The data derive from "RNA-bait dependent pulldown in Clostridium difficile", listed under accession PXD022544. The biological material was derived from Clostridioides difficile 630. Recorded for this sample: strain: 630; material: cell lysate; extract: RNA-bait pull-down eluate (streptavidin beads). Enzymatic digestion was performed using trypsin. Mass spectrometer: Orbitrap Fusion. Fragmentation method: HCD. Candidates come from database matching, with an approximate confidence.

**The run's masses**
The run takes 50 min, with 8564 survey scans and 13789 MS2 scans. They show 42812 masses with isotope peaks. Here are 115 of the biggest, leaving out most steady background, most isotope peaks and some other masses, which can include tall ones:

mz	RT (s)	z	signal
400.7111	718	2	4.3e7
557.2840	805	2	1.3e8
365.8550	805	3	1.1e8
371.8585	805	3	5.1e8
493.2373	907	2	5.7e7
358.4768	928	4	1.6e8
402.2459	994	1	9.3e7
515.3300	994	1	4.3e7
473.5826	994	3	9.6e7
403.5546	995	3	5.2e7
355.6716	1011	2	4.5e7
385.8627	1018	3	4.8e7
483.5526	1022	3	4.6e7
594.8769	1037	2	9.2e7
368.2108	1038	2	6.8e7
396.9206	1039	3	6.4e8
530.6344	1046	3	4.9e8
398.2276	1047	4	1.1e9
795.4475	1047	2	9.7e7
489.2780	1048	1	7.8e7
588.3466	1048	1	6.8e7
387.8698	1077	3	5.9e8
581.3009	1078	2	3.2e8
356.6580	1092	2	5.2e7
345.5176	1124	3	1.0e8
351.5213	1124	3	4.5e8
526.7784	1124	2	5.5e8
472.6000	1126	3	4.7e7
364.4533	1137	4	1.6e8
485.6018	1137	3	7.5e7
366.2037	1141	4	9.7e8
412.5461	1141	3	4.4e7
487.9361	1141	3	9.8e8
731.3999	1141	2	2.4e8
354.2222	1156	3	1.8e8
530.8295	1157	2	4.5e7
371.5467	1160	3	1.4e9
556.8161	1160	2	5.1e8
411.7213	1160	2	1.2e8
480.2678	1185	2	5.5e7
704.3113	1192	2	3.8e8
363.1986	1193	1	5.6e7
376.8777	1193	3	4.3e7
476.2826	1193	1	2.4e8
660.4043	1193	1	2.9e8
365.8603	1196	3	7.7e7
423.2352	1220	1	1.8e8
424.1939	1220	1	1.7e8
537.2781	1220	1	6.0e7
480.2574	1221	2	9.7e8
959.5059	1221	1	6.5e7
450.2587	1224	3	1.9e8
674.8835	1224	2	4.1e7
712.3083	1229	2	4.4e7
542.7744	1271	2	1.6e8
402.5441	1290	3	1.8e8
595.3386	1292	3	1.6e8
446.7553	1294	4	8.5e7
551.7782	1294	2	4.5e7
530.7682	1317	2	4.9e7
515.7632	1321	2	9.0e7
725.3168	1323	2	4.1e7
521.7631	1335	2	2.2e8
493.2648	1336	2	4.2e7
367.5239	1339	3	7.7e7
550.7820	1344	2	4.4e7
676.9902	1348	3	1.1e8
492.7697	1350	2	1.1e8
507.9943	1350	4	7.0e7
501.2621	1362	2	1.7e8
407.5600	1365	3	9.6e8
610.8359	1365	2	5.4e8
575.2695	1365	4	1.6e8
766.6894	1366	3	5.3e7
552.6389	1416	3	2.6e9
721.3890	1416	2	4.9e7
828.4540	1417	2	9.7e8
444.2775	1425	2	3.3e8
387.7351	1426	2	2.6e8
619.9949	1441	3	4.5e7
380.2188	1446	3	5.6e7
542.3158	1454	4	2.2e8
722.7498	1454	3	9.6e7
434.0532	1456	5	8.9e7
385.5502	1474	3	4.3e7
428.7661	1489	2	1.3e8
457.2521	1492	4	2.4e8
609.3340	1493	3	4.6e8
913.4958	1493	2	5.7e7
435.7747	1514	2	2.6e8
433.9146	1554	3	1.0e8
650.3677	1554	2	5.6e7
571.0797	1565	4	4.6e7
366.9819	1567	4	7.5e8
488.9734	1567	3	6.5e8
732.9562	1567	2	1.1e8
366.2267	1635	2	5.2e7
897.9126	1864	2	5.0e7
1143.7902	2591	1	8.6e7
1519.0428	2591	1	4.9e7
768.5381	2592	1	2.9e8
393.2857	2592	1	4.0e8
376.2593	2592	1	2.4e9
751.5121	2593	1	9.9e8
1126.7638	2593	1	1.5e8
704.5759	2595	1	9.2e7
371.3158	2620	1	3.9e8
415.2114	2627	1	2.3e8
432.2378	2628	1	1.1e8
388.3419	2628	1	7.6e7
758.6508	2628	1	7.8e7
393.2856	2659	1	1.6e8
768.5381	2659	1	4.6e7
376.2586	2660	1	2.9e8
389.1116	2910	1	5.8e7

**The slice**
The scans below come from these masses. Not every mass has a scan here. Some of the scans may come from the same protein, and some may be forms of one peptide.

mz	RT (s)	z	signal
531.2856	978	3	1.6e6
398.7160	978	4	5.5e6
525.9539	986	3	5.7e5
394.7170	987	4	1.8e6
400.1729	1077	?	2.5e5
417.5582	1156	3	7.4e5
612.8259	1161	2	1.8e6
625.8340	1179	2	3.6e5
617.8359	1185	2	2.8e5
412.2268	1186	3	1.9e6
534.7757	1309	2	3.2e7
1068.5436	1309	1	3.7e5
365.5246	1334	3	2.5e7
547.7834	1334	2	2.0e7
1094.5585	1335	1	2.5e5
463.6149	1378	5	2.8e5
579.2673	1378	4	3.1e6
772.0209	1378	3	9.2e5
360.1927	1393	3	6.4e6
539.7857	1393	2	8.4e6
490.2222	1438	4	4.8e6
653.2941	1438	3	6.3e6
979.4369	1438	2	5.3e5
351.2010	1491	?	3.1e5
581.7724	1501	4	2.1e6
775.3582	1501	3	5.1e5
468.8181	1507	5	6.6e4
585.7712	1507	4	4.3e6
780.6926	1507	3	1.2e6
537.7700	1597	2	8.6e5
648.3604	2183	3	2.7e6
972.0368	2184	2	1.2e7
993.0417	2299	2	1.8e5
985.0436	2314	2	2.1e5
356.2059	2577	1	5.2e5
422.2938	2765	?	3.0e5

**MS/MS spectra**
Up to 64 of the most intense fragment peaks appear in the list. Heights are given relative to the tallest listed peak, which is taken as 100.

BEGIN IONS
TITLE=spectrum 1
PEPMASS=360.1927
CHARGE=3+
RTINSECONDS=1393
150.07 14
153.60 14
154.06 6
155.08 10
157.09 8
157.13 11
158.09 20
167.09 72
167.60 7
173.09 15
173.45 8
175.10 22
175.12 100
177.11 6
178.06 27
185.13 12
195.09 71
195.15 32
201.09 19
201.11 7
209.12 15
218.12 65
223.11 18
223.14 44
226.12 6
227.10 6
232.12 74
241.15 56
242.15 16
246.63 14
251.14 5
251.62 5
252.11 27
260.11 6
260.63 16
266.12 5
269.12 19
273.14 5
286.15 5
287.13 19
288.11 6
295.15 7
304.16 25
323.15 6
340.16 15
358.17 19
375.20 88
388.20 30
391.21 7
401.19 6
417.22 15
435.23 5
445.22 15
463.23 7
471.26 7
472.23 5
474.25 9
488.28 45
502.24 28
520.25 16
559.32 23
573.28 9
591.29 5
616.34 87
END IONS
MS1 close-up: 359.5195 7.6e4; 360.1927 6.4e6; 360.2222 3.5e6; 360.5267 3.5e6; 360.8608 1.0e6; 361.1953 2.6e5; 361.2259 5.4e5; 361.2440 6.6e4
Fragment assignments:
- y1, 175.12
- y2, 304.16
- y3, 375.20
- y4, 488.28
- y5, 559.32
- y6, 616.34
- b4, 463.23
- b4++, 232.12
- b5, 520.25
- b5++, 260.63
- b6, 591.29
- y1-NH3, 158.09
- y2-H2O, 286.15
- y2-NH3, 287.13
- y3-NH3, 358.17
- y4-NH3, 471.26
- b2-H2O, 251.14
- b4-H2O, 445.22
- b4-H2O++, 223.11
- b5-H2O, 502.24
- b5-H2O++, 251.62
- b6-H2O, 573.28
- a2, 241.15
- a4, 435.23
- internal AL-CO, 157.13
- internal GH-CO, 167.09
- internal AE-CO, 173.09
- internal AL, 185.13
- internal GH, 195.09
- internal AE, 201.09
- internal GAL, 242.15
- internal GHG, 252.11
- internal HGA, 266.12
- internal GHGA, 323.15
Match: (+26)-EIGHGALAER 80%
Source protein: Polyribonucleotide nucleotidyltransferase (pnp, Q18BI4), if the peptide is right

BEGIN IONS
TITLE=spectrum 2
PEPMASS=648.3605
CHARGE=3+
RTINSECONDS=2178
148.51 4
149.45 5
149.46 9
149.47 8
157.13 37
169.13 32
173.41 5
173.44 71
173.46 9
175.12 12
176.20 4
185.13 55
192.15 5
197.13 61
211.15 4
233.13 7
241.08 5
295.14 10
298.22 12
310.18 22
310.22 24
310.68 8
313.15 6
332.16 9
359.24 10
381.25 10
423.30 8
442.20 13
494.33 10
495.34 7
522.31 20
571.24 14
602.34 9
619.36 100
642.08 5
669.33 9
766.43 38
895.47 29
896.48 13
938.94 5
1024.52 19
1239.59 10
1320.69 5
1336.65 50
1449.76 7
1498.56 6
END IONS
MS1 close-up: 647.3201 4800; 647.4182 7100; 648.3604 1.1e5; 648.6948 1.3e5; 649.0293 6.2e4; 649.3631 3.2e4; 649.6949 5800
Fragment assignments:
- y1, 175.12
- y3, 359.24
- y4, 522.31
- y5, 619.36
- y5++, 310.18
- y6, 766.43
- y7, 895.47
- y8, 1024.52
- y10, 1239.59
- y11, 1336.65
- y12, 1449.76
- b2, 185.13
- b3, 298.22
- b5, 494.33
- y5-NH3, 602.34
- a2, 157.13
- internal PV-CO, 169.13
- internal PV, 197.13
- internal LP, 211.15
- internal PSQ-H2O, 295.14
- internal LPV, 310.22
- internal PSQ, 313.15
- internal PYA, 332.16
- internal LLPV, 423.30
- internal PSQE, 442.20
- internal PSQEE, 571.24
Match: ALLPVIPSQEEFPYAIR 99%
Source protein: Polyribonucleotide nucleotidyltransferase (pnp, Q18BI4)

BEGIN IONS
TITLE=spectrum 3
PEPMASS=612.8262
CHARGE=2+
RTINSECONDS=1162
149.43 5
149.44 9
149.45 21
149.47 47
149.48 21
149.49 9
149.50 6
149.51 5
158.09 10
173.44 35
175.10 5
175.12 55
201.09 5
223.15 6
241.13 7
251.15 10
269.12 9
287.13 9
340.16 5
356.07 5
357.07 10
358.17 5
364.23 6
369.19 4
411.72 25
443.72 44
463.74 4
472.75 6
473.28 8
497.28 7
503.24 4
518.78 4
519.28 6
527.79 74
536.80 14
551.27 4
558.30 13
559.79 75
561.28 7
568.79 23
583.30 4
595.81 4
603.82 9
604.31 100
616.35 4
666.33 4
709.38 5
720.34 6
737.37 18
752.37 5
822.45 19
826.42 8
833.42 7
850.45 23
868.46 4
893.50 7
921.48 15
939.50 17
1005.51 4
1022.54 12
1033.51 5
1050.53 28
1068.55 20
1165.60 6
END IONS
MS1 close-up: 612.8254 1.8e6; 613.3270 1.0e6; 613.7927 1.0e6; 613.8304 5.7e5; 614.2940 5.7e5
Fragment assignments:
- y1, 175.12
- y6, 616.35
- y8, 826.42
- y9, 939.50
- y10, 1068.55
- b6, 666.33
- b7, 737.37
- b7++, 369.19
- b8, 850.45
- b9, 921.48
- b10, 1050.53
- y1-NH3, 158.09
- y2-NH3, 287.13
- y3-NH3, 358.17
- y7-NH3, 752.37
- b2-NH3, 269.12
- b7-NH3, 720.34
- b8-NH3, 833.42
- b10-NH3, 1033.51
- a7, 709.38
- a8, 822.45
- a9, 893.50
- a10, 1022.54
- precursor-H2O++, 603.82
- precursor-NH3++, 604.31
Match: REIGH(ox)GALAER 75%
Source protein: Polyribonucleotide nucleotidyltransferase (pnp, Q18BI4), if the peptide is right

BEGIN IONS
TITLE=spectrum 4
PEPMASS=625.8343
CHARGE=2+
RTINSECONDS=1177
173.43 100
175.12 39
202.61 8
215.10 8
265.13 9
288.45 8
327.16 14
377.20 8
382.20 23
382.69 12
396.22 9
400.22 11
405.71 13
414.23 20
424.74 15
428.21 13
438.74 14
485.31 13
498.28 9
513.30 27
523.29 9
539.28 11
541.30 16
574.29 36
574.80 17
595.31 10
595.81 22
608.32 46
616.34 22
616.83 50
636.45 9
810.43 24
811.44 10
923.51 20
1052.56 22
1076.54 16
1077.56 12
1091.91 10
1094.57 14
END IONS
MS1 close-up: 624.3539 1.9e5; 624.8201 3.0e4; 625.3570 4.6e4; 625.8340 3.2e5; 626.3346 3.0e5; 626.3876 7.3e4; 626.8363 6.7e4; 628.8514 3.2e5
Fragment assignments:
- y1, 175.12
- y6, 616.34
- y7++, 377.20
- y8, 810.43
- y8++, 405.71
- y9, 923.51
- y10, 1052.56
- b4, 498.28
- b7++, 382.20
- b8++, 438.74
- b10, 1076.54
- precursor-H2O++, 616.83
Match: (ac)-REIGHGALAER 75%
Source protein: Polyribonucleotide nucleotidyltransferase (pnp, Q18BI4), if the peptide is right

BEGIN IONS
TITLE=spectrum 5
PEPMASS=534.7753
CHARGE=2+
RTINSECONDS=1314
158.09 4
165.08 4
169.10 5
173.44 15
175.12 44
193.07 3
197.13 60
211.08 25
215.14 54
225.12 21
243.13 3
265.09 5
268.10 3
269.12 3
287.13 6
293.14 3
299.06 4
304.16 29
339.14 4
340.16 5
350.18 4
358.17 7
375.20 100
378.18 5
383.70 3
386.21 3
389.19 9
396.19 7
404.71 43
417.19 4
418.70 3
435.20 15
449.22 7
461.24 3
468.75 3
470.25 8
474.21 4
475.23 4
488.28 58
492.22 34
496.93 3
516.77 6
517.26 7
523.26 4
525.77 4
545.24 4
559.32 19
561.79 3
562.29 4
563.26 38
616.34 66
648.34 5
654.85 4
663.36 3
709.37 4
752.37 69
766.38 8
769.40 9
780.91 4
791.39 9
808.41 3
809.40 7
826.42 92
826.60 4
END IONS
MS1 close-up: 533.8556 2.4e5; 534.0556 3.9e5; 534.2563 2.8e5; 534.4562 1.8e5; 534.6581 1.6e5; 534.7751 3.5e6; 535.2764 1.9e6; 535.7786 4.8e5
Fragment assignments:
- y1, 175.12
- y2, 304.16
- y3, 375.20
- y4, 488.28
- y5, 559.32
- y6, 616.34
- y7, 769.40
- y8, 826.42
- y9++, 470.25
- b2, 243.13
- y1-NH3, 158.09
- y2-NH3, 287.13
- y3-NH3, 358.17
- y7-NH3, 752.37
- y8-H2O, 808.41
- y8-NH3, 809.40
- y8-H2O++, 404.71
- y9-H2O++, 461.24
- b2-H2O, 225.12
- b4-H2O, 435.20
- b5-H2O, 492.22
- b6-H2O, 563.26
- a2, 215.14
- precursor-H2O++, 525.77
- internal GH(ox), 211.08
- internal GH(ox)G, 268.10
- internal GH(ox)GA, 339.14
Match: EIGH(ox)GALAER 90%
Source protein: Polyribonucleotide nucleotidyltransferase (pnp, Q18BI4)

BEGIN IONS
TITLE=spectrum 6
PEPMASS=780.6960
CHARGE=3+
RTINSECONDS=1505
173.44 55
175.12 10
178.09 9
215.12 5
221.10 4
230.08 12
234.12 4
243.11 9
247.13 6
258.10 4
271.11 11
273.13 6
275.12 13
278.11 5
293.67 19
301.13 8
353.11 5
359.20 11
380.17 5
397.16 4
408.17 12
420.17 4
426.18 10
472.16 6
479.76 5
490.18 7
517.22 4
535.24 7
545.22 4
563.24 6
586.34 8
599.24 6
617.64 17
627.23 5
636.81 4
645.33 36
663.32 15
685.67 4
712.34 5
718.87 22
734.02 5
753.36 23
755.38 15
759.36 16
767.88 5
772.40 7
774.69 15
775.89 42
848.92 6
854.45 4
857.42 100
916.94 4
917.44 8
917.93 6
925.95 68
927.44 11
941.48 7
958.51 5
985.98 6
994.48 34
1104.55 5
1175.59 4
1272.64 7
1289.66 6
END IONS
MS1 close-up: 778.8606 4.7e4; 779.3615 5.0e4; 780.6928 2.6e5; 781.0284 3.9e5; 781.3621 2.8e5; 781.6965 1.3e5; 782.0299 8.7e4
Fragment assignments:
- y1, 175.12
- y3, 359.20
- y5, 586.34
- y5++, 293.67
- y7, 772.40
- y9, 958.51
- y9++, 479.76
- y12, 1289.66
- y12++, 645.33
- y13++, 718.87
- y14++, 775.89
- y15++, 857.42
- y16++, 925.95
- y16+++, 617.64
- y17++, 994.48
- y17+++, 663.32
- b2, 353.11
- b3, 490.18
- b4, 627.23
- y7-NH3, 755.38
- y8-NH3, 854.45
- y9-NH3, 941.48
- y10-NH3, 1104.55
- y11-NH3, 1175.59
- y12-NH3, 1272.64
- y12-NH3++, 636.81
- y15-NH3++, 848.92
- y16-H2O++, 916.94
- y16-NH3++, 917.44
- b3-CH4SO, 426.18
- b3-H2O, 472.16
- b4-CH4SO, 563.24
- a1, 178.09
- a4, 599.24
- precursor-CH4SO+++, 759.36
- precursor-H2O+++, 774.69
- internal HH-CO, 247.13
- internal HH, 275.12
- internal YN, 278.11
- internal HY, 301.13
Match: (ac)-YM(ox)HHYNFPAYSVGEARPSR 90%
Source protein: Polyribonucleotide nucleotidyltransferase (pnp, Q18BI4)

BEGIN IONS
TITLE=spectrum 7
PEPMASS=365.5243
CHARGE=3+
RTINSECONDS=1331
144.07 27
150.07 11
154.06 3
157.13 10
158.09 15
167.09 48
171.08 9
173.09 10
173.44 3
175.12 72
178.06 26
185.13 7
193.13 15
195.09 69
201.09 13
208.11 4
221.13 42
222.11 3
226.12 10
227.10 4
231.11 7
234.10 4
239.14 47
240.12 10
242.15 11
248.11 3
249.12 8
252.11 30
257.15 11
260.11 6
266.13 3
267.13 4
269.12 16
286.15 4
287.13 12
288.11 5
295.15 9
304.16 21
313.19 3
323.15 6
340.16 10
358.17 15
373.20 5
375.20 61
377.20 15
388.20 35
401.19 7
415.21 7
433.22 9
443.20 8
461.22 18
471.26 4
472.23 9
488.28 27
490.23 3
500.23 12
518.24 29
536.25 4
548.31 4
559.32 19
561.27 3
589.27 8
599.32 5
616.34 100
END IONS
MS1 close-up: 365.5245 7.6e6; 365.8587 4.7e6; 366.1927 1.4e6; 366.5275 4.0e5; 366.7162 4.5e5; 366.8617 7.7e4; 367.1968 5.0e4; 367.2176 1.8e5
Against scan 5, the neutral mass is about 26.02 Da heavier. The peaks in common include that scan's y1, y2, y3, y4, y5 and y6.
Fragment assignments:
- y1, 175.12
- y2, 304.16
- y3, 375.20
- y4, 488.28
- y5, 559.32
- y6, 616.34
- y7++, 377.20
- b4++, 240.12
- b5, 536.25
- y1-NH3, 158.09
- y2-H2O, 286.15
- y2-NH3, 287.13
- y3-NH3, 358.17
- y4-NH3, 471.26
- y6-NH3, 599.32
- b2-H2O, 267.13
- b4-H2O, 461.22
- b4-H2O++, 231.11
- b5-H2O, 518.24
- b6-H2O, 589.27
- a1, 144.07
- a2, 257.15
- internal AL-CO, 157.13
- internal GH-CO, 167.09
- internal AE-CO, 173.09
- internal AL, 185.13
- internal GH, 195.09
- internal AE, 201.09
- internal GAL, 242.15
- internal GHG, 252.11
- internal HGA, 266.13
- internal GALA, 313.19
- internal GHGA, 323.15
Match: (ac)-EIGHGALAER 85%
Source protein: Polyribonucleotide nucleotidyltransferase (pnp, Q18BI4)

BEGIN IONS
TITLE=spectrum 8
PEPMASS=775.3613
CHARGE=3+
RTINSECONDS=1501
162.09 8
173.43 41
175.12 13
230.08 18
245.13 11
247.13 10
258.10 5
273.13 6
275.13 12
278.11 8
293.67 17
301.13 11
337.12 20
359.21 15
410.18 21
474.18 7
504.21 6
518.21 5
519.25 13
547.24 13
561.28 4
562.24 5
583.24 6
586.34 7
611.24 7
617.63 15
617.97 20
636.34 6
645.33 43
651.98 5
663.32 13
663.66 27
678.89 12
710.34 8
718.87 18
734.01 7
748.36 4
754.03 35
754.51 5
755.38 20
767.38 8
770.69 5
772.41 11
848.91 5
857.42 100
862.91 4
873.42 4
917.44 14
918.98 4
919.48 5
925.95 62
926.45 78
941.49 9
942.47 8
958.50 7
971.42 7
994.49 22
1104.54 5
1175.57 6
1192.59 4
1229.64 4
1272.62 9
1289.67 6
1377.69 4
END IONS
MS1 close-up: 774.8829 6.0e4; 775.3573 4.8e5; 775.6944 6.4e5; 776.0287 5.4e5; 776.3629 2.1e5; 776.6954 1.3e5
Relative to scan 6, the neutral mass is about 16.00 Da lighter. The peaks in common include that scan's y12, y12++, y13++, y15++, y16++, y16+++, y17++ and y17+++. Shifted by that mass: that scan's b3 to 474.18.
Fragment assignments:
- y1, 175.12
- y3, 359.21
- y5, 586.34
- y5++, 293.67
- y7, 772.41
- y9, 958.50
- y10++, 561.28
- y11, 1192.59
- y12, 1289.67
- y12++, 645.33
- y13++, 718.87
- y15++, 857.42
- y16++, 925.95
- y16+++, 617.63
- y17++, 994.49
- y17+++, 663.32
- b2, 337.12
- b3, 474.18
- b4, 611.24
- b7++, 518.21
- y2-NH3, 245.13
- y7-NH3, 755.38
- y9-NH3, 941.49
- y10-NH3, 1104.54
- y11-NH3, 1175.57
- y12-NH3, 1272.62
- y12-H2O++, 636.34
- y14-NH3++, 767.38
- y15-NH3++, 848.91
- y16-NH3++, 917.44
- b3-CH4SO, 410.18
- b4-CH4SO, 547.24
- b7-CH4SO, 971.42
- a1, 162.09
- a4, 583.24
- precursor-CH4SO+++, 754.03
- internal HH-CO, 247.13
- internal HH, 275.13
- internal YN, 278.11
- internal HY, 301.13
- internal HYNF, 562.24
- y16+++ 13C, 617.97
- y17+++ 13C, 663.66
- y16++ 13C, 926.45
Match: (+26)-YM(ox)HHYNFPAYSVGEARPSR 90%
Source protein: Polyribonucleotide nucleotidyltransferase (pnp, Q18BI4)

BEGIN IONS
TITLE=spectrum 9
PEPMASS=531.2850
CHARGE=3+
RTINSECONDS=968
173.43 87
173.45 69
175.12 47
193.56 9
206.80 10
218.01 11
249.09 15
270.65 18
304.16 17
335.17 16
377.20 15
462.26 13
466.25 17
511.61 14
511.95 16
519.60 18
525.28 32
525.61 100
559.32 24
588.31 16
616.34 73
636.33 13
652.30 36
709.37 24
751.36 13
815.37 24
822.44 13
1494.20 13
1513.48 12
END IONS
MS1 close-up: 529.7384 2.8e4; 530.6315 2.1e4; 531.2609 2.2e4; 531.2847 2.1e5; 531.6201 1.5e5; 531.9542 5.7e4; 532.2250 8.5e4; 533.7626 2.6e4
Compared with scan 5, the neutral mass is about 523.30 Da heavier. Recurring here: that scan's y1, y2, y5 and y6.
Fragment assignments:
- y1, 175.12
- y2, 304.16
- y5, 559.32
- y6, 616.34
- y7++, 377.20
- y9++, 462.26
- b5++, 270.65
- b6++, 335.17
- b14++, 709.37
- b13-NH3++, 636.33
- precursor-H2O+++, 525.28
- precursor-NH3+++, 525.61
Match: GP(ox)GRREIGHGALAER 70%
Source protein: Polyribonucleotide nucleotidyltransferase (pnp, Q18BI4), if the peptide is right

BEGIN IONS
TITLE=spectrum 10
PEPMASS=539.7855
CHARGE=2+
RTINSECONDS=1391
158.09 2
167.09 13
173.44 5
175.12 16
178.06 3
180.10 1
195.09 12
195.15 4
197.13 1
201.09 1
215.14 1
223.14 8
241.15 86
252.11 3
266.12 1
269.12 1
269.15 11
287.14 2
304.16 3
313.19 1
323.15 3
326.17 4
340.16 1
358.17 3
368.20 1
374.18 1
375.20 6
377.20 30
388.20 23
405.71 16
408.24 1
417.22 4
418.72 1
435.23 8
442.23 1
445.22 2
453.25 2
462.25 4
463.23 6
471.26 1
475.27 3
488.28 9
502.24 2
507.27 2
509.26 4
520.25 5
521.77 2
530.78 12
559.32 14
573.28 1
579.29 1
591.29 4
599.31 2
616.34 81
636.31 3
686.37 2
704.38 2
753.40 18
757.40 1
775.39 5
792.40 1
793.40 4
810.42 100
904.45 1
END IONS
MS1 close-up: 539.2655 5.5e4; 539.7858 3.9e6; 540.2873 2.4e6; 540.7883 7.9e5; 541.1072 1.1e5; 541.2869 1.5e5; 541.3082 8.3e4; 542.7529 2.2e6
Against scan 5, the neutral mass is about 10.02 Da heavier. Recurring here: scan 5's y1, y2, y3, y4, y5 and y6.
Fragment assignments:
- y1, 175.12
- y2, 304.16
- y3, 375.20
- y4, 488.28
- y5, 559.32
- y6, 616.34
- y7, 753.40
- y7++, 377.20
- y8, 810.42
- y8++, 405.71
- y9++, 462.25
- b2, 269.15
- b3, 326.17
- b4, 463.23
- b5, 520.25
- b6, 591.29
- b7, 704.38
- b9, 904.45
- y1-NH3, 158.09
- y2-NH3, 287.14
- y3-NH3, 358.17
- y4-NH3, 471.26
- y6-NH3, 599.31
- y7-H2O++, 368.20
- y8-NH3, 793.40
- y9-H2O++, 453.25
- b4-H2O, 445.22
- b5-H2O, 502.24
- b6-H2O, 573.28
- b7-H2O, 686.37
- b8-H2O, 757.40
- a2, 241.15
- a4, 435.23
- precursor-H2O++, 530.78
- internal GH-CO, 167.09
- internal GH, 195.09
- internal AE, 201.09
- internal GHG, 252.11
- internal HGA, 266.12
- internal GALA, 313.19
- internal GHGA, 323.15
Match: (+26)-EIGHGALAER 90%
Source protein: Polyribonucleotide nucleotidyltransferase (pnp, Q18BI4)

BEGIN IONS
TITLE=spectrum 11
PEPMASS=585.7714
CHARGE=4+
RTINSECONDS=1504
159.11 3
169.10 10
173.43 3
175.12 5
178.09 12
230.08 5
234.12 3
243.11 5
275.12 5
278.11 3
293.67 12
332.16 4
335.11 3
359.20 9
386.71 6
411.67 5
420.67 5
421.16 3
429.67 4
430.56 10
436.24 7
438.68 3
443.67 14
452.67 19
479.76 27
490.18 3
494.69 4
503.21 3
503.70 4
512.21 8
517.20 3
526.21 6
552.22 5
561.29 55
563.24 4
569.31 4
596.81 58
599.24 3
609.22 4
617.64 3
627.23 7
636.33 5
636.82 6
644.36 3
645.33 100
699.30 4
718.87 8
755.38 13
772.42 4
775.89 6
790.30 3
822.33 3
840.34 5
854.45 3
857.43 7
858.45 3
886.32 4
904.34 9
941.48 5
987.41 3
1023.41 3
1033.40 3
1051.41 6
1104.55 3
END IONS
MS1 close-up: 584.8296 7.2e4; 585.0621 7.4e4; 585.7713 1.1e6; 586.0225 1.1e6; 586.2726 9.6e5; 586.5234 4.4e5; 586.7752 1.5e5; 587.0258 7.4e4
The same neutral mass as scan 6, in a different charge state and at about the same time. The peaks in common include that scan's y3, y5++, y9++, y12++, y13++, y14++, y15++ and y16+++.
Fragment assignments:
- y1, 175.12
- y3, 359.20
- y5++, 293.67
- y7++, 386.71
- y8++, 436.24
- y9++, 479.76
- y10++, 561.29
- y11++, 596.81
- y12++, 645.33
- y12+++, 430.56
- y13++, 718.87
- y14++, 775.89
- y15++, 857.43
- y16+++, 617.64
- b3, 490.18
- b4, 627.23
- b5, 790.30
- b6, 904.34
- b6++, 452.67
- b7, 1051.41
- b7++, 526.21
- y5-NH3, 569.31
- y7-NH3, 755.38
- y8-NH3, 854.45
- y9-NH3, 941.48
- y10-NH3, 1104.55
- y12-H2O++, 636.33
- y12-NH3++, 636.82
- b2-H2O, 335.11
- b4-CH4SO, 563.24
- b4-H2O, 609.22
- b6-CH4SO, 840.34
- b6-H2O, 886.32
- b6-H2O++, 443.67
- b7-CH4SO, 987.41
- b7-H2O, 1033.40
- b7-H2O++, 517.20
- a1, 178.09
- a4, 599.24
- a7, 1023.41
- internal PA, 169.10
- internal HH, 275.12
- internal PAY, 332.16
Match: (ac)-YM(ox)HHYNFPAYSVGEARPSR 80%; alternatively (ac)-YMH(ox)HYNFPAYSVGEARPSR 5%
Source protein: Polyribonucleotide nucleotidyltransferase (pnp, Q18BI4)

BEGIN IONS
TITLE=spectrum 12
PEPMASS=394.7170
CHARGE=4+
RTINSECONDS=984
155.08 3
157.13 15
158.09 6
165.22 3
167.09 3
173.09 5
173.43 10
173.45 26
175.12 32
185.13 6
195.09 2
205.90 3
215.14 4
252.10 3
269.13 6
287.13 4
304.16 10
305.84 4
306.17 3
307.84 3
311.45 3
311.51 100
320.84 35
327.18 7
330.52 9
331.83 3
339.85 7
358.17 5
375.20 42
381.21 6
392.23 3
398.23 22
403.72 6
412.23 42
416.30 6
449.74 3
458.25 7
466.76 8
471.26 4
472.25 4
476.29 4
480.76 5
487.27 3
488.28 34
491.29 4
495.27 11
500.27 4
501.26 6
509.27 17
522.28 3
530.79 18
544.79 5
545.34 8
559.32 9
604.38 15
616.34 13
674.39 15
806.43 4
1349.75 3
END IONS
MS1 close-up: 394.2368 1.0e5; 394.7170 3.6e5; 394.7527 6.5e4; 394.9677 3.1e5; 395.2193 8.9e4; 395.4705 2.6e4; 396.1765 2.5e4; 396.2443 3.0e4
Relative to scan 7, this peptide measures about 481.29 Da heavier. The peaks in common include scan 7's y1, y2, y3, y4, y5 and y6. Moved by the same mass, divided by the ion's charge: that scan's b4++ to 480.76 (b9++ here).
Fragment assignments:
- y1, 175.12
- y2, 304.16
- y3, 375.20
- y4, 488.28
- y5, 559.32
- y6, 616.34
- b2, 155.08
- b6++, 327.18
- b8++, 412.23
- b9++, 480.76
- b9+++, 320.84
- b10++, 509.27
- b10+++, 339.85
- b11++, 544.79
- y1-NH3, 158.09
- y2-NH3, 287.13
- y3-NH3, 358.17
- y4-NH3, 471.26
- b8-NH3, 806.43
- b8-NH3++, 403.72
- b9-NH3++, 472.25
- b10-H2O++, 500.27
- internal AL-CO, 157.13
- internal GH-CO, 167.09
- internal AL, 185.13
- internal GH, 195.09
Match: GPGRREIGHGALAER 99%
Source protein: Polyribonucleotide nucleotidyltransferase (pnp, Q18BI4)

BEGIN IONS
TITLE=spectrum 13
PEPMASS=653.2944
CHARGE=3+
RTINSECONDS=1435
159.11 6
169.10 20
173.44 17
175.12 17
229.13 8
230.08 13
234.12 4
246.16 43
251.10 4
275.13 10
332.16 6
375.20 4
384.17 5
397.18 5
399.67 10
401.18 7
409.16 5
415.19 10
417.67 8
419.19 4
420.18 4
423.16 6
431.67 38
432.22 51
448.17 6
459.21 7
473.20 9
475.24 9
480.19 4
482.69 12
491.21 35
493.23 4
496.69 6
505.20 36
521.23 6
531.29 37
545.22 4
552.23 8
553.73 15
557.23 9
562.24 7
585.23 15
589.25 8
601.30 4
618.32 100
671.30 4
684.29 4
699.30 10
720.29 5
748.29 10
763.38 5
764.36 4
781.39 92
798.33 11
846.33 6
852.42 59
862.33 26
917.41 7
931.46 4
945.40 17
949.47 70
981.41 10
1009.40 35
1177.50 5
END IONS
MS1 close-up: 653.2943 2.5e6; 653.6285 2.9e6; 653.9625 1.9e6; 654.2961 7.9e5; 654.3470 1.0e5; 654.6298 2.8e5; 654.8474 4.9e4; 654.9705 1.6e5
Fragment assignments:
- y1, 175.12
- y2, 246.16
- y3, 375.20
- y4, 432.22
- y5, 531.29
- y6, 618.32
- y7, 781.39
- y8, 852.42
- y9, 949.47
- y9++, 475.24
- b3, 448.17
- b4, 585.23
- b5, 748.29
- b6, 862.33
- b6++, 431.67
- b7, 1009.40
- b7++, 505.20
- b8++, 553.73
- b9, 1177.50
- b9++, 589.25
- y2-NH3, 229.13
- y6-NH3, 601.30
- y7-NH3, 764.36
- y9-H2O, 931.46
- b3-CH4SO, 384.17
- b4-CH4SO, 521.23
- b5-CH4SO, 684.29
- b6-CH4SO, 798.33
- b6-NH3++, 423.16
- b7-CH4SO, 945.40
- b7-NH3++, 496.69
- b8-NH3++, 545.22
- a4, 557.23
- a7, 981.41
- internal PA, 169.10
- internal YS, 251.10
- internal HH, 275.13
- internal PAY, 332.16
- internal PAYS, 419.19
- internal HHYN, 552.23
Match: YM(ox)HHYNFPAYSVGEAR 85%; alternatively YMH(ox)HYNFPAYSVGEAR 10%
Source protein: Polyribonucleotide nucleotidyltransferase (pnp, Q18BI4)

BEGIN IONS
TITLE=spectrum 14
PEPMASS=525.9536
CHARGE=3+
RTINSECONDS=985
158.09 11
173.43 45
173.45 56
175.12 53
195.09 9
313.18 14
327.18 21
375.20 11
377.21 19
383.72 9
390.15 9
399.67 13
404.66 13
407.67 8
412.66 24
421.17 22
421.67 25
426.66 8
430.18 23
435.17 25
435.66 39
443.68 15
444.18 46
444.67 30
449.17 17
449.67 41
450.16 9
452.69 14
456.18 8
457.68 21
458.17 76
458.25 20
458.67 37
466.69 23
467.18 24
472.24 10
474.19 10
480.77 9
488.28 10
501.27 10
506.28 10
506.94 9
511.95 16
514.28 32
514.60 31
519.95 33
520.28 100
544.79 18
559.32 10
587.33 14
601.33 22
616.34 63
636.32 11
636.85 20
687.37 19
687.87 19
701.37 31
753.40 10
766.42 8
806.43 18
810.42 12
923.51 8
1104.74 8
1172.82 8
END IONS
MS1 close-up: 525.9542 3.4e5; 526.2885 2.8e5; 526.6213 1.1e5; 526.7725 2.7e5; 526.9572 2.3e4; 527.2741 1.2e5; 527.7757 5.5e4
The same neutral mass as scan 12, in a different charge state and at about the same time. Recurring here: scan 12's b6++, b11++, y1, y3, y4, y5 and y6.
Fragment assignments:
- y1, 175.12
- y3, 375.20
- y4, 488.28
- y5, 559.32
- y6, 616.34
- y7, 753.40
- y7++, 377.21
- y8, 810.42
- y9, 923.51
- y14+++, 506.94
- b6++, 327.18
- b7, 766.42
- b7++, 383.72
- b11++, 544.79
- b12++, 601.33
- b13++, 636.85
- b14++, 701.37
- y1-NH3, 158.09
- b6-NH3, 636.32
- b8-NH3, 806.43
- b9-NH3++, 472.24
- precursor-H2O+++, 519.95
- precursor-NH3+++, 520.28
Match: GPGRREIGHGALAER 99%
Source protein: Polyribonucleotide nucleotidyltransferase (pnp, Q18BI4)

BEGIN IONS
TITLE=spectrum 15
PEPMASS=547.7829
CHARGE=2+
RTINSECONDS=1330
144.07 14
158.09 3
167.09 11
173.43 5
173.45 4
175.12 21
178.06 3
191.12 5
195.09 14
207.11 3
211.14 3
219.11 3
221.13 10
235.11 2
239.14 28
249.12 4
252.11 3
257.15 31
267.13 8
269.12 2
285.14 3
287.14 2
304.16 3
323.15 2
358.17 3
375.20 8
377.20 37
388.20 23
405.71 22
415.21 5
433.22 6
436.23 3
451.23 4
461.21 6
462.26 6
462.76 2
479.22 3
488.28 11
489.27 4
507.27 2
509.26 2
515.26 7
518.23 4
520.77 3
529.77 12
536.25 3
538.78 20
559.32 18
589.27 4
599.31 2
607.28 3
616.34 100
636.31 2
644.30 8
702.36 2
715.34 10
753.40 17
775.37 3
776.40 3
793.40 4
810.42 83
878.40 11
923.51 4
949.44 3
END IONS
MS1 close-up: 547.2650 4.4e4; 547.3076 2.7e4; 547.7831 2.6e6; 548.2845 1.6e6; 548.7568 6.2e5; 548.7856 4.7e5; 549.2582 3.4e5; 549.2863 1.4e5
The same neutral mass as scan 7, at another charge and at about the same time. The peaks in common include that scan's b5, y1, y2, y3, y4, y5, y6 and y7++.
Fragment assignments:
- y1, 175.12
- y2, 304.16
- y3, 375.20
- y4, 488.28
- y5, 559.32
- y6, 616.34
- y7, 753.40
- y7++, 377.20
- y8, 810.42
- y8++, 405.71
- y9, 923.51
- b2, 285.14
- b4, 479.22
- b5, 536.25
- b6, 607.28
- y1-NH3, 158.09
- y2-NH3, 287.14
- y3-NH3, 358.17
- y6-NH3, 599.31
- y8-NH3, 793.40
- b2-H2O, 267.13
- b4-H2O, 461.21
- b5-H2O, 518.23
- b6-H2O, 589.27
- b7-H2O, 702.36
- a1, 144.07
- a2, 257.15
- a4, 451.23
- precursor-H2O++, 538.78
- internal GH-CO, 167.09
- internal GH, 195.09
- internal GHG, 252.11
- internal GHGA, 323.15
Match: (ac)-EIGHGALAER 90%
Source protein: Polyribonucleotide nucleotidyltransferase (pnp, Q18BI4)

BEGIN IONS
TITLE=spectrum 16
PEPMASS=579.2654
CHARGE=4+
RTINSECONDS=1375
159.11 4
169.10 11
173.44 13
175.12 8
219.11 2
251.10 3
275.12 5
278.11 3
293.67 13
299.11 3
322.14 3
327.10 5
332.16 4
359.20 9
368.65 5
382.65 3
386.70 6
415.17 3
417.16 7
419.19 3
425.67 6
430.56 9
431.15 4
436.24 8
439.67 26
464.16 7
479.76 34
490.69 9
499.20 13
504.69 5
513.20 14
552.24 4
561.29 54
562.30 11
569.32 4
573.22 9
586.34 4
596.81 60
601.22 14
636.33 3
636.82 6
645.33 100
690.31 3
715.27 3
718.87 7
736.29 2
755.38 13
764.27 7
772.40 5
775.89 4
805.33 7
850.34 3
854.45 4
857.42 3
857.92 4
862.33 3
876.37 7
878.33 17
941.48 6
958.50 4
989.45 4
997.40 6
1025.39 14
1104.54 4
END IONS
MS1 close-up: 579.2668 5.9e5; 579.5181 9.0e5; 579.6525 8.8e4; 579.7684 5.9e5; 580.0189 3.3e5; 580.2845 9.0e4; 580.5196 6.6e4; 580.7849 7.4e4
Relative to scan 8, this peptide measures about 10.03 Da lighter. Shared peaks include that scan's y5, y5++, y7, y9, y10++, y12++, y13++ and y15++. Shifted by that mass, divided by the ion's charge: scan 8's b2 to 327.10, b3 to 464.16, b4 to 601.22, b7++ to 513.20.
Fragment assignments:
- y1, 175.12
- y3, 359.20
- y5, 586.34
- y5++, 293.67
- y7, 772.40
- y7++, 386.70
- y8++, 436.24
- y9, 958.50
- y9++, 479.76
- y10++, 561.29
- y11++, 596.81
- y12++, 645.33
- y12+++, 430.56
- y13++, 718.87
- y14++, 775.89
- y15++, 857.42
- b2, 327.10
- b3, 464.16
- b4, 601.22
- b5++, 382.65
- b6, 878.33
- b6++, 439.67
- b7, 1025.39
- b7++, 513.20
- y5-NH3, 569.32
- y7-NH3, 755.38
- y8-NH3, 854.45
- y9-NH3, 941.48
- y10-NH3, 1104.54
- y12-H2O++, 636.33
- y12-NH3++, 636.82
- b6-NH3++, 431.15
- b7-NH3++, 504.69
- a2, 299.11
- a4, 573.22
- a6, 850.34
- a7, 997.40
- internal PA, 169.10
- internal YS, 251.10
- internal HH, 275.12
- internal YN, 278.11
- internal AYS, 322.14
- internal PAY, 332.16
- internal HYN, 415.17
- internal PAYS, 419.19
- y15++ 13C, 857.92
Match: YM(diox)HHYNFPAYSVGEARPSR 90%
Source protein: Polyribonucleotide nucleotidyltransferase (pnp, Q18BI4)

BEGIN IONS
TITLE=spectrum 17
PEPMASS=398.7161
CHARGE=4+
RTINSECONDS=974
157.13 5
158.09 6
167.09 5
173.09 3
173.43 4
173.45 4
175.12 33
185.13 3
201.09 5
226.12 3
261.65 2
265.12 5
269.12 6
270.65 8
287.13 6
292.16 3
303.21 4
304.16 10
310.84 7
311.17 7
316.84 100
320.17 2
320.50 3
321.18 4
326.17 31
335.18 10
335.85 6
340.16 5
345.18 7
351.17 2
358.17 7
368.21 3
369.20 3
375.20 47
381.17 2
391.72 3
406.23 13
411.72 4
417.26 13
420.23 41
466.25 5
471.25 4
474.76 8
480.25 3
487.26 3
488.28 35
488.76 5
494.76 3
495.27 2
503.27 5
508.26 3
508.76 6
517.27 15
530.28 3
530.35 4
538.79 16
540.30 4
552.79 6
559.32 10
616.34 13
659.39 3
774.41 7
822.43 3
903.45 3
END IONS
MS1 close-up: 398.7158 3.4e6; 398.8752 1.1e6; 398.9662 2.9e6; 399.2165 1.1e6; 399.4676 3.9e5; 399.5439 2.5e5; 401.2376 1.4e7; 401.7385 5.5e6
Relative to scan 14, the neutral mass is about 16.00 Da heavier. The peaks in common include that scan's y1, y3, y4, y5 and y6. Shifted by that mass, divided by the ion's charge: that scan's b6++ to 335.18, b7++ to 391.72, b11++ to 552.79.
Fragment assignments:
- y1, 175.12
- y2, 304.16
- y3, 375.20
- y4, 488.28
- y5, 559.32
- y6, 616.34
- b5, 540.30
- b5++, 270.65
- b6++, 335.18
- b7++, 391.72
- b8++, 420.23
- b9++, 488.76
- b9+++, 326.17
- b10++, 517.27
- b10+++, 345.18
- b11++, 552.79
- y1-NH3, 158.09
- y2-NH3, 287.13
- y3-NH3, 358.17
- y4-NH3, 471.25
- b5-H2O++, 261.65
- b8-NH3, 822.43
- b8-NH3++, 411.72
- b9-NH3++, 480.25
- b10-H2O++, 508.26
- b10-NH3++, 508.76
- internal AL-CO, 157.13
- internal AE-CO, 173.09
- internal AL, 185.13
- internal AE, 201.09
Match: GP(ox)GRREIGHGALAER 65%
Source protein: Polyribonucleotide nucleotidyltransferase (pnp, Q18BI4), if the peptide is right

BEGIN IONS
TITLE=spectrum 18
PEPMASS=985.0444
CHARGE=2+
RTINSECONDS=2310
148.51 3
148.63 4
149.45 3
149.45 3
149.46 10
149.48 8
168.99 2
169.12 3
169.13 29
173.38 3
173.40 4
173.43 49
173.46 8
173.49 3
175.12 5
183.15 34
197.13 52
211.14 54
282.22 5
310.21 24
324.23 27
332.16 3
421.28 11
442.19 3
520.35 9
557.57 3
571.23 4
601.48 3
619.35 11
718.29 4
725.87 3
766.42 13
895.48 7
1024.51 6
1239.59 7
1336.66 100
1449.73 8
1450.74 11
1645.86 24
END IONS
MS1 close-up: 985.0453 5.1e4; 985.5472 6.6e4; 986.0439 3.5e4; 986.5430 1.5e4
Against scan 2, the neutral mass is about 26.01 Da heavier. Shared peaks include scan 2's y1, y5, y6, y7, y8, y10, y11 and y12. Shifted by that mass: scan 2's b2 to 211.14, b3 to 324.23, b5 to 520.35.
Fragment assignments:
- y1, 175.12
- y5, 619.35
- y6, 766.42
- y7, 895.48
- y8, 1024.51
- y10, 1239.59
- y11, 1336.66
- y12, 1449.73
- y14, 1645.86
- b2, 211.14
- b3, 324.23
- b4, 421.28
- b5, 520.35
- a2, 183.15
- internal PV-CO, 169.13
- internal PV, 197.13
- internal LPV, 310.21
- internal PYA, 332.16
- internal PSQE, 442.19
- internal PSQEE, 571.23
- y12 13C, 1450.74
Match: (+26)-ALLPVIPSQEEFPYAIR 85%
Source protein: Polyribonucleotide nucleotidyltransferase (pnp, Q18BI4)

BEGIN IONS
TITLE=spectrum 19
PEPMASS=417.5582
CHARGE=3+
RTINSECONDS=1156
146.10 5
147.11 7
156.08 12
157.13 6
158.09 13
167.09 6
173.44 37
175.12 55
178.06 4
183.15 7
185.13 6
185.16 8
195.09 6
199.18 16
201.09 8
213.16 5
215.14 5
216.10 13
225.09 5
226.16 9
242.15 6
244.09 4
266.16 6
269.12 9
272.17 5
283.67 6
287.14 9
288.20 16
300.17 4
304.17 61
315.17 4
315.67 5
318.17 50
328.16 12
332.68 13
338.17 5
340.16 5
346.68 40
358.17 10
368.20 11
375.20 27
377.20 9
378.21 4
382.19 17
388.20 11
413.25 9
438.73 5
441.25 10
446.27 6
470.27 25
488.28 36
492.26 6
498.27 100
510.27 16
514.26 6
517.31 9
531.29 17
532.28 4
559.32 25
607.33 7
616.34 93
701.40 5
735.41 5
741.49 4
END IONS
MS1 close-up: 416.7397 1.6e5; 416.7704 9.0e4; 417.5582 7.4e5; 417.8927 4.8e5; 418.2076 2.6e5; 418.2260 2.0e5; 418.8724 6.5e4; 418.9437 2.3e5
Against scan 15, the neutral mass is about 156.10 Da heavier. Recurring here: that scan's y1, y3, y4, y5, y6 and y7++. Moved by the same mass: scan 15's b2 to 441.25 (b3 here).
Fragment assignments:
- y1, 175.12
- y3, 375.20
- y4, 488.28
- y5, 559.32
- y6, 616.34
- y7++, 377.20
- b2, 328.16
- b3, 441.25
- b4, 498.27
- b5++, 318.17
- b6++, 346.68
- b7++, 382.19
- b8++, 438.73
- y1-NH3, 158.09
- y2-NH3, 287.14
- y3-NH3, 358.17
- y4-H2O, 470.27
- y7-H2O++, 368.20
- b6-NH3++, 338.17
- a2, 300.17
- a3, 413.25
- internal AL-CO, 157.13
- internal GH-CO, 167.09
- internal AL, 185.13
- internal GH, 195.09
- internal AE, 201.09
- internal GAL, 242.15
Match: (ac)-REIGHGALAER 85%
Source protein: Polyribonucleotide nucleotidyltransferase (pnp, Q18BI4)

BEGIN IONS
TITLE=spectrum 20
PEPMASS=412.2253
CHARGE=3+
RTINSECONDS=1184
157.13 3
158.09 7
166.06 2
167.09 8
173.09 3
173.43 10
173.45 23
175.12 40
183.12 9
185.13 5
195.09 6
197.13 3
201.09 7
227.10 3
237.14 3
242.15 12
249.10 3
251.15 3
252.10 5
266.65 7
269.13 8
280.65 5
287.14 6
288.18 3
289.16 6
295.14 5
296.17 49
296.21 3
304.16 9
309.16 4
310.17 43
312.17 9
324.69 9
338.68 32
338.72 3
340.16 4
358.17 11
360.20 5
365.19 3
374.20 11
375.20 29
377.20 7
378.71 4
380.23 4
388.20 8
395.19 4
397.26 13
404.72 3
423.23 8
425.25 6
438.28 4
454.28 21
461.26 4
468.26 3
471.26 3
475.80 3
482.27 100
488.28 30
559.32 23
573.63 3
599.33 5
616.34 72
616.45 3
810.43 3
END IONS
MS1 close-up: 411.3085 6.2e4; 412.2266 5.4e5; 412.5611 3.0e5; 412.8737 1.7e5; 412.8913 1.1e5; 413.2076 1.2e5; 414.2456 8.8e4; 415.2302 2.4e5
Against scan 10, the neutral mass is about 156.10 Da heavier. The peaks in common include that scan's y1, y2, y3, y4, y5, y6, y7++ and y8. Shifted by that mass: that scan's b2 to 425.25 (b3 here), b3 to 482.27 (b4 here).
Fragment assignments:
- y1, 175.12
- y2, 304.16
- y3, 375.20
- y4, 488.28
- y5, 559.32
- y6, 616.34
- y7++, 377.20
- y8, 810.43
- b1, 183.12
- b2, 312.17
- b3, 425.25
- b4, 482.27
- b5++, 310.17
- b6++, 338.68
- b7++, 374.20
- y1-NH3, 158.09
- y2-NH3, 287.14
- y3-NH3, 358.17
- y4-NH3, 471.26
- b2-NH3, 295.14
- b7-H2O++, 365.19
- a3, 397.26
- a4, 454.28
- internal AL-CO, 157.13
- internal GH-CO, 167.09
- internal AE-CO, 173.09
- internal AL, 185.13
- internal GH, 195.09
- internal AE, 201.09
- internal GAL, 242.15
Match: (+26)-REIGHGALAER 85%
Source protein: Polyribonucleotide nucleotidyltransferase (pnp, Q18BI4)

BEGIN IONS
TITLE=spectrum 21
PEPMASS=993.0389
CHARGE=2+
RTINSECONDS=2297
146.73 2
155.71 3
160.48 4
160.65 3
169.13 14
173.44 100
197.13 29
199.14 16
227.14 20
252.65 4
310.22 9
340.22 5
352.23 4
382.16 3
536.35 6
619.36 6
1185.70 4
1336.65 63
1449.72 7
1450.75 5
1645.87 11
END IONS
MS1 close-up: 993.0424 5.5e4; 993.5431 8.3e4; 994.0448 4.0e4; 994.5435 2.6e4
Fragment assignments:
- y5, 619.36
- y11, 1336.65
- y12, 1449.72
- y14, 1645.87
- b2, 227.14
- b3, 340.22
- b5, 536.35
- a2, 199.14
- internal PV-CO, 169.13
- internal PV, 197.13
- internal LPV, 310.22
Match: (ac)-ALLPVIPSQEEFPYAIR 35%
Source protein: Polyribonucleotide nucleotidyltransferase (pnp, Q18BI4), if the peptide is right

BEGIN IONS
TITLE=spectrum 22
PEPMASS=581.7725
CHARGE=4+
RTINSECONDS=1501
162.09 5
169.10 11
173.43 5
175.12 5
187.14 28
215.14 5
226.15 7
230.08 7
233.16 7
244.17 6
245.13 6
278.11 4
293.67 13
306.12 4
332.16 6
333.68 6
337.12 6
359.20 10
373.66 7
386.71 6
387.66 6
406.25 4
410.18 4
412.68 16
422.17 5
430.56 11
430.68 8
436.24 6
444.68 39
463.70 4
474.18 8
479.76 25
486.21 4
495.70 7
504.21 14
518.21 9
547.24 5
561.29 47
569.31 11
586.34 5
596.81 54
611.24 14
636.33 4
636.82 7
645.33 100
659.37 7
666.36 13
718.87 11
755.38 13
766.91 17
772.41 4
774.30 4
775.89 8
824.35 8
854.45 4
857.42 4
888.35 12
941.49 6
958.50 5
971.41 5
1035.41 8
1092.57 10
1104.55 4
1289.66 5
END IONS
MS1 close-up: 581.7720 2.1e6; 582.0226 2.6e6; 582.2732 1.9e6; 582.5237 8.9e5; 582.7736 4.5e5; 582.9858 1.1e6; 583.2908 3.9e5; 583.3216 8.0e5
Same neutral mass as scan 8, in a different charge state and at about the same time. Recurring here: that scan's y5++, y7, y9, y10++, y12, y12++, y13++ and y15++.
Fragment assignments:
- y1, 175.12
- y3, 359.20
- y5, 586.34
- y5++, 293.67
- y7, 772.41
- y7++, 386.71
- y8++, 436.24
- y9, 958.50
- y9++, 479.76
- y10++, 561.29
- y11++, 596.81
- y12, 1289.66
- y12++, 645.33
- y12+++, 430.56
- y13++, 718.87
- y14++, 775.89
- y15++, 857.42
- b2, 337.12
- b3, 474.18
- b4, 611.24
- b4++, 306.12
- b5, 774.30
- b5++, 387.66
- b6, 888.35
- b6++, 444.68
- b7, 1035.41
- b7++, 518.21
- y5-NH3, 569.31
- y7-NH3, 755.38
- y8-NH3, 854.45
- y9-NH3, 941.49
- y10-NH3, 1104.55
- y12-H2O++, 636.33
- y12-NH3++, 636.82
- b3-CH4SO, 410.18
- b4-CH4SO, 547.24
- b6-CH4SO, 824.35
- b7-CH4SO, 971.41
- a1, 162.09
- internal PA, 169.10
- internal FP, 245.13
- internal YN, 278.11
- internal PAY, 332.16
Match: (+26)-YM(ox)HHYNFPAYSVGEARPSR 85%
Source protein: Polyribonucleotide nucleotidyltransferase (pnp, Q18BI4)

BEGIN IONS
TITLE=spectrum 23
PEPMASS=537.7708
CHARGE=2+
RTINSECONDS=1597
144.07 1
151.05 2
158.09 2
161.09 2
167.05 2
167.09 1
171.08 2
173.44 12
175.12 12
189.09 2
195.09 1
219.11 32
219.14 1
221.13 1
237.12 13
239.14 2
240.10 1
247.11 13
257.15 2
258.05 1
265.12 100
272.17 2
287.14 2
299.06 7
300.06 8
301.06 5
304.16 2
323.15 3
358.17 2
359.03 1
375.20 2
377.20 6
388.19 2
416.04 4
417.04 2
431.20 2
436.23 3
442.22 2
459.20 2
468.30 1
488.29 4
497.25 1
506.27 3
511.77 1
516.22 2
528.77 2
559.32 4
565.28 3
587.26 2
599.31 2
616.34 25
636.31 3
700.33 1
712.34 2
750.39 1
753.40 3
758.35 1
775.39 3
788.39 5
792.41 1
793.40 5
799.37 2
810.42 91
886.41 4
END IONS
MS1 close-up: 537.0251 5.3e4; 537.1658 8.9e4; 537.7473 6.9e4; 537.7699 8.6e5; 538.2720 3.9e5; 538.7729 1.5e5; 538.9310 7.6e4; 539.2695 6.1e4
Relative to scan 10, this peptide measures about 4.03 Da lighter. Shared peaks include that scan's y2, y3, y4, y5, y6, y7, y7++ and y8. Moved by the same mass: that scan's b2 to 265.12, b4 to 459.20, b5 to 516.22, b6 to 587.26, b7 to 700.33.
Fragment assignments:
- y1, 175.12
- y2, 304.16
- y3, 375.20
- y4, 488.29
- y5, 559.32
- y6, 616.34
- y7, 753.40
- y7++, 377.20
- y8, 810.42
- b2, 265.12
- b4, 459.20
- b5, 516.22
- b6, 587.26
- b7, 700.33
- y1-NH3, 158.09
- y2-NH3, 287.14
- y3-NH3, 358.17
- y6-NH3, 599.31
- y8-H2O, 792.41
- y8-NH3, 793.40
- b2-H2O, 247.11
- a2, 237.12
- a4, 431.20
- precursor-H2O++, 528.77
- internal GH-CO, 167.09
- internal GH, 195.09
- internal GHGA, 323.15
Match: EIGHGALAER, carrying a sodium ion in place of a proton (+21.982 Da) at an undetermined site 90%
Source protein: Polyribonucleotide nucleotidyltransferase (pnp, Q18BI4)

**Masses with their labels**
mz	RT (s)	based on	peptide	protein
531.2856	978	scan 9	GP(ox)GRREIGHGALAER (uncertain)	pnp, if the peptide is right
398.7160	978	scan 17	GP(ox)GRREIGHGALAER (uncertain)	pnp, if the peptide is right
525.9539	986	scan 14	GPGRREIGHGALAER	pnp
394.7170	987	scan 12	GPGRREIGHGALAER	pnp
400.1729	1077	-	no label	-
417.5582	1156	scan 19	(ac)-REIGHGALAER	pnp
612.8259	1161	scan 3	REIGH(ox)GALAER (uncertain)	pnp, if the peptide is right
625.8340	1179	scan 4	(ac)-REIGHGALAER (uncertain)	pnp, if the peptide is right
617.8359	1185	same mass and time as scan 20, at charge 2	(+26)-REIGHGALAER	pnp
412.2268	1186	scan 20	(+26)-REIGHGALAER	pnp
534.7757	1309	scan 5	EIGH(ox)GALAER	pnp
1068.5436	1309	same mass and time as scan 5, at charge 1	EIGH(ox)GALAER	pnp
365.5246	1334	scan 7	(ac)-EIGHGALAER	pnp
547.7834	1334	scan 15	(ac)-EIGHGALAER	pnp
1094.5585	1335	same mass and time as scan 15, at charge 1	(ac)-EIGHGALAER	pnp
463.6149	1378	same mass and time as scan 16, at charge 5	YM(diox)HHYNFPAYSVGEARPSR	pnp
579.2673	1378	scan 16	YM(diox)HHYNFPAYSVGEARPSR	pnp
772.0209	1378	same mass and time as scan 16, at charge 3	YM(diox)HHYNFPAYSVGEARPSR	pnp
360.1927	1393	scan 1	(+26)-EIGHGALAER (uncertain)	pnp, if the peptide is right
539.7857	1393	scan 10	(+26)-EIGHGALAER	pnp
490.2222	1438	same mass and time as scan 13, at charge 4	YM(ox)HHYNFPAYSVGEAR (site uncertain)	pnp
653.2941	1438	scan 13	YM(ox)HHYNFPAYSVGEAR (site uncertain)	pnp
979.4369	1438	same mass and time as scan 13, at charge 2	YM(ox)HHYNFPAYSVGEAR (site uncertain)	pnp
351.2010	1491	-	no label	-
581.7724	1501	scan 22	(+26)-YM(ox)HHYNFPAYSVGEARPSR	pnp
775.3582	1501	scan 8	(+26)-YM(ox)HHYNFPAYSVGEARPSR	pnp
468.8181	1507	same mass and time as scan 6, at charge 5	(ac)-YM(ox)HHYNFPAYSVGEARPSR	pnp
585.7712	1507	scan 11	(ac)-YM(ox)HHYNFPAYSVGEARPSR (site uncertain)	pnp
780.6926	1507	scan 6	(ac)-YM(ox)HHYNFPAYSVGEARPSR	pnp
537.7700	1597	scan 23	EIGHGALAER with a sodium ion in place of a proton (+21.982 Da) (unlocalised)	pnp
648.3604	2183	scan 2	ALLPVIPSQEEFPYAIR	pnp
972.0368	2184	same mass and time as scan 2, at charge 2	ALLPVIPSQEEFPYAIR	pnp
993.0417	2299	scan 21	(ac)-ALLPVIPSQEEFPYAIR (only a guess)	pnp, if the peptide is right
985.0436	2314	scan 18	(+26)-ALLPVIPSQEEFPYAIR	pnp
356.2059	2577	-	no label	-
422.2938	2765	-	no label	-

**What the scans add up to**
- Scans 2, 5, 6, 7, 8, 10, 11, 12, 13, 14, 15, 16, 18, 19, 20, 22 and 23: 6 peptides of Polyribonucleotide nucleotidyltransferase (pnp, Q18BI4). These scans cover residues 378-428 of its 703 residues. Scans 1, 3, 4, 9, 17 and 21 may belong here too.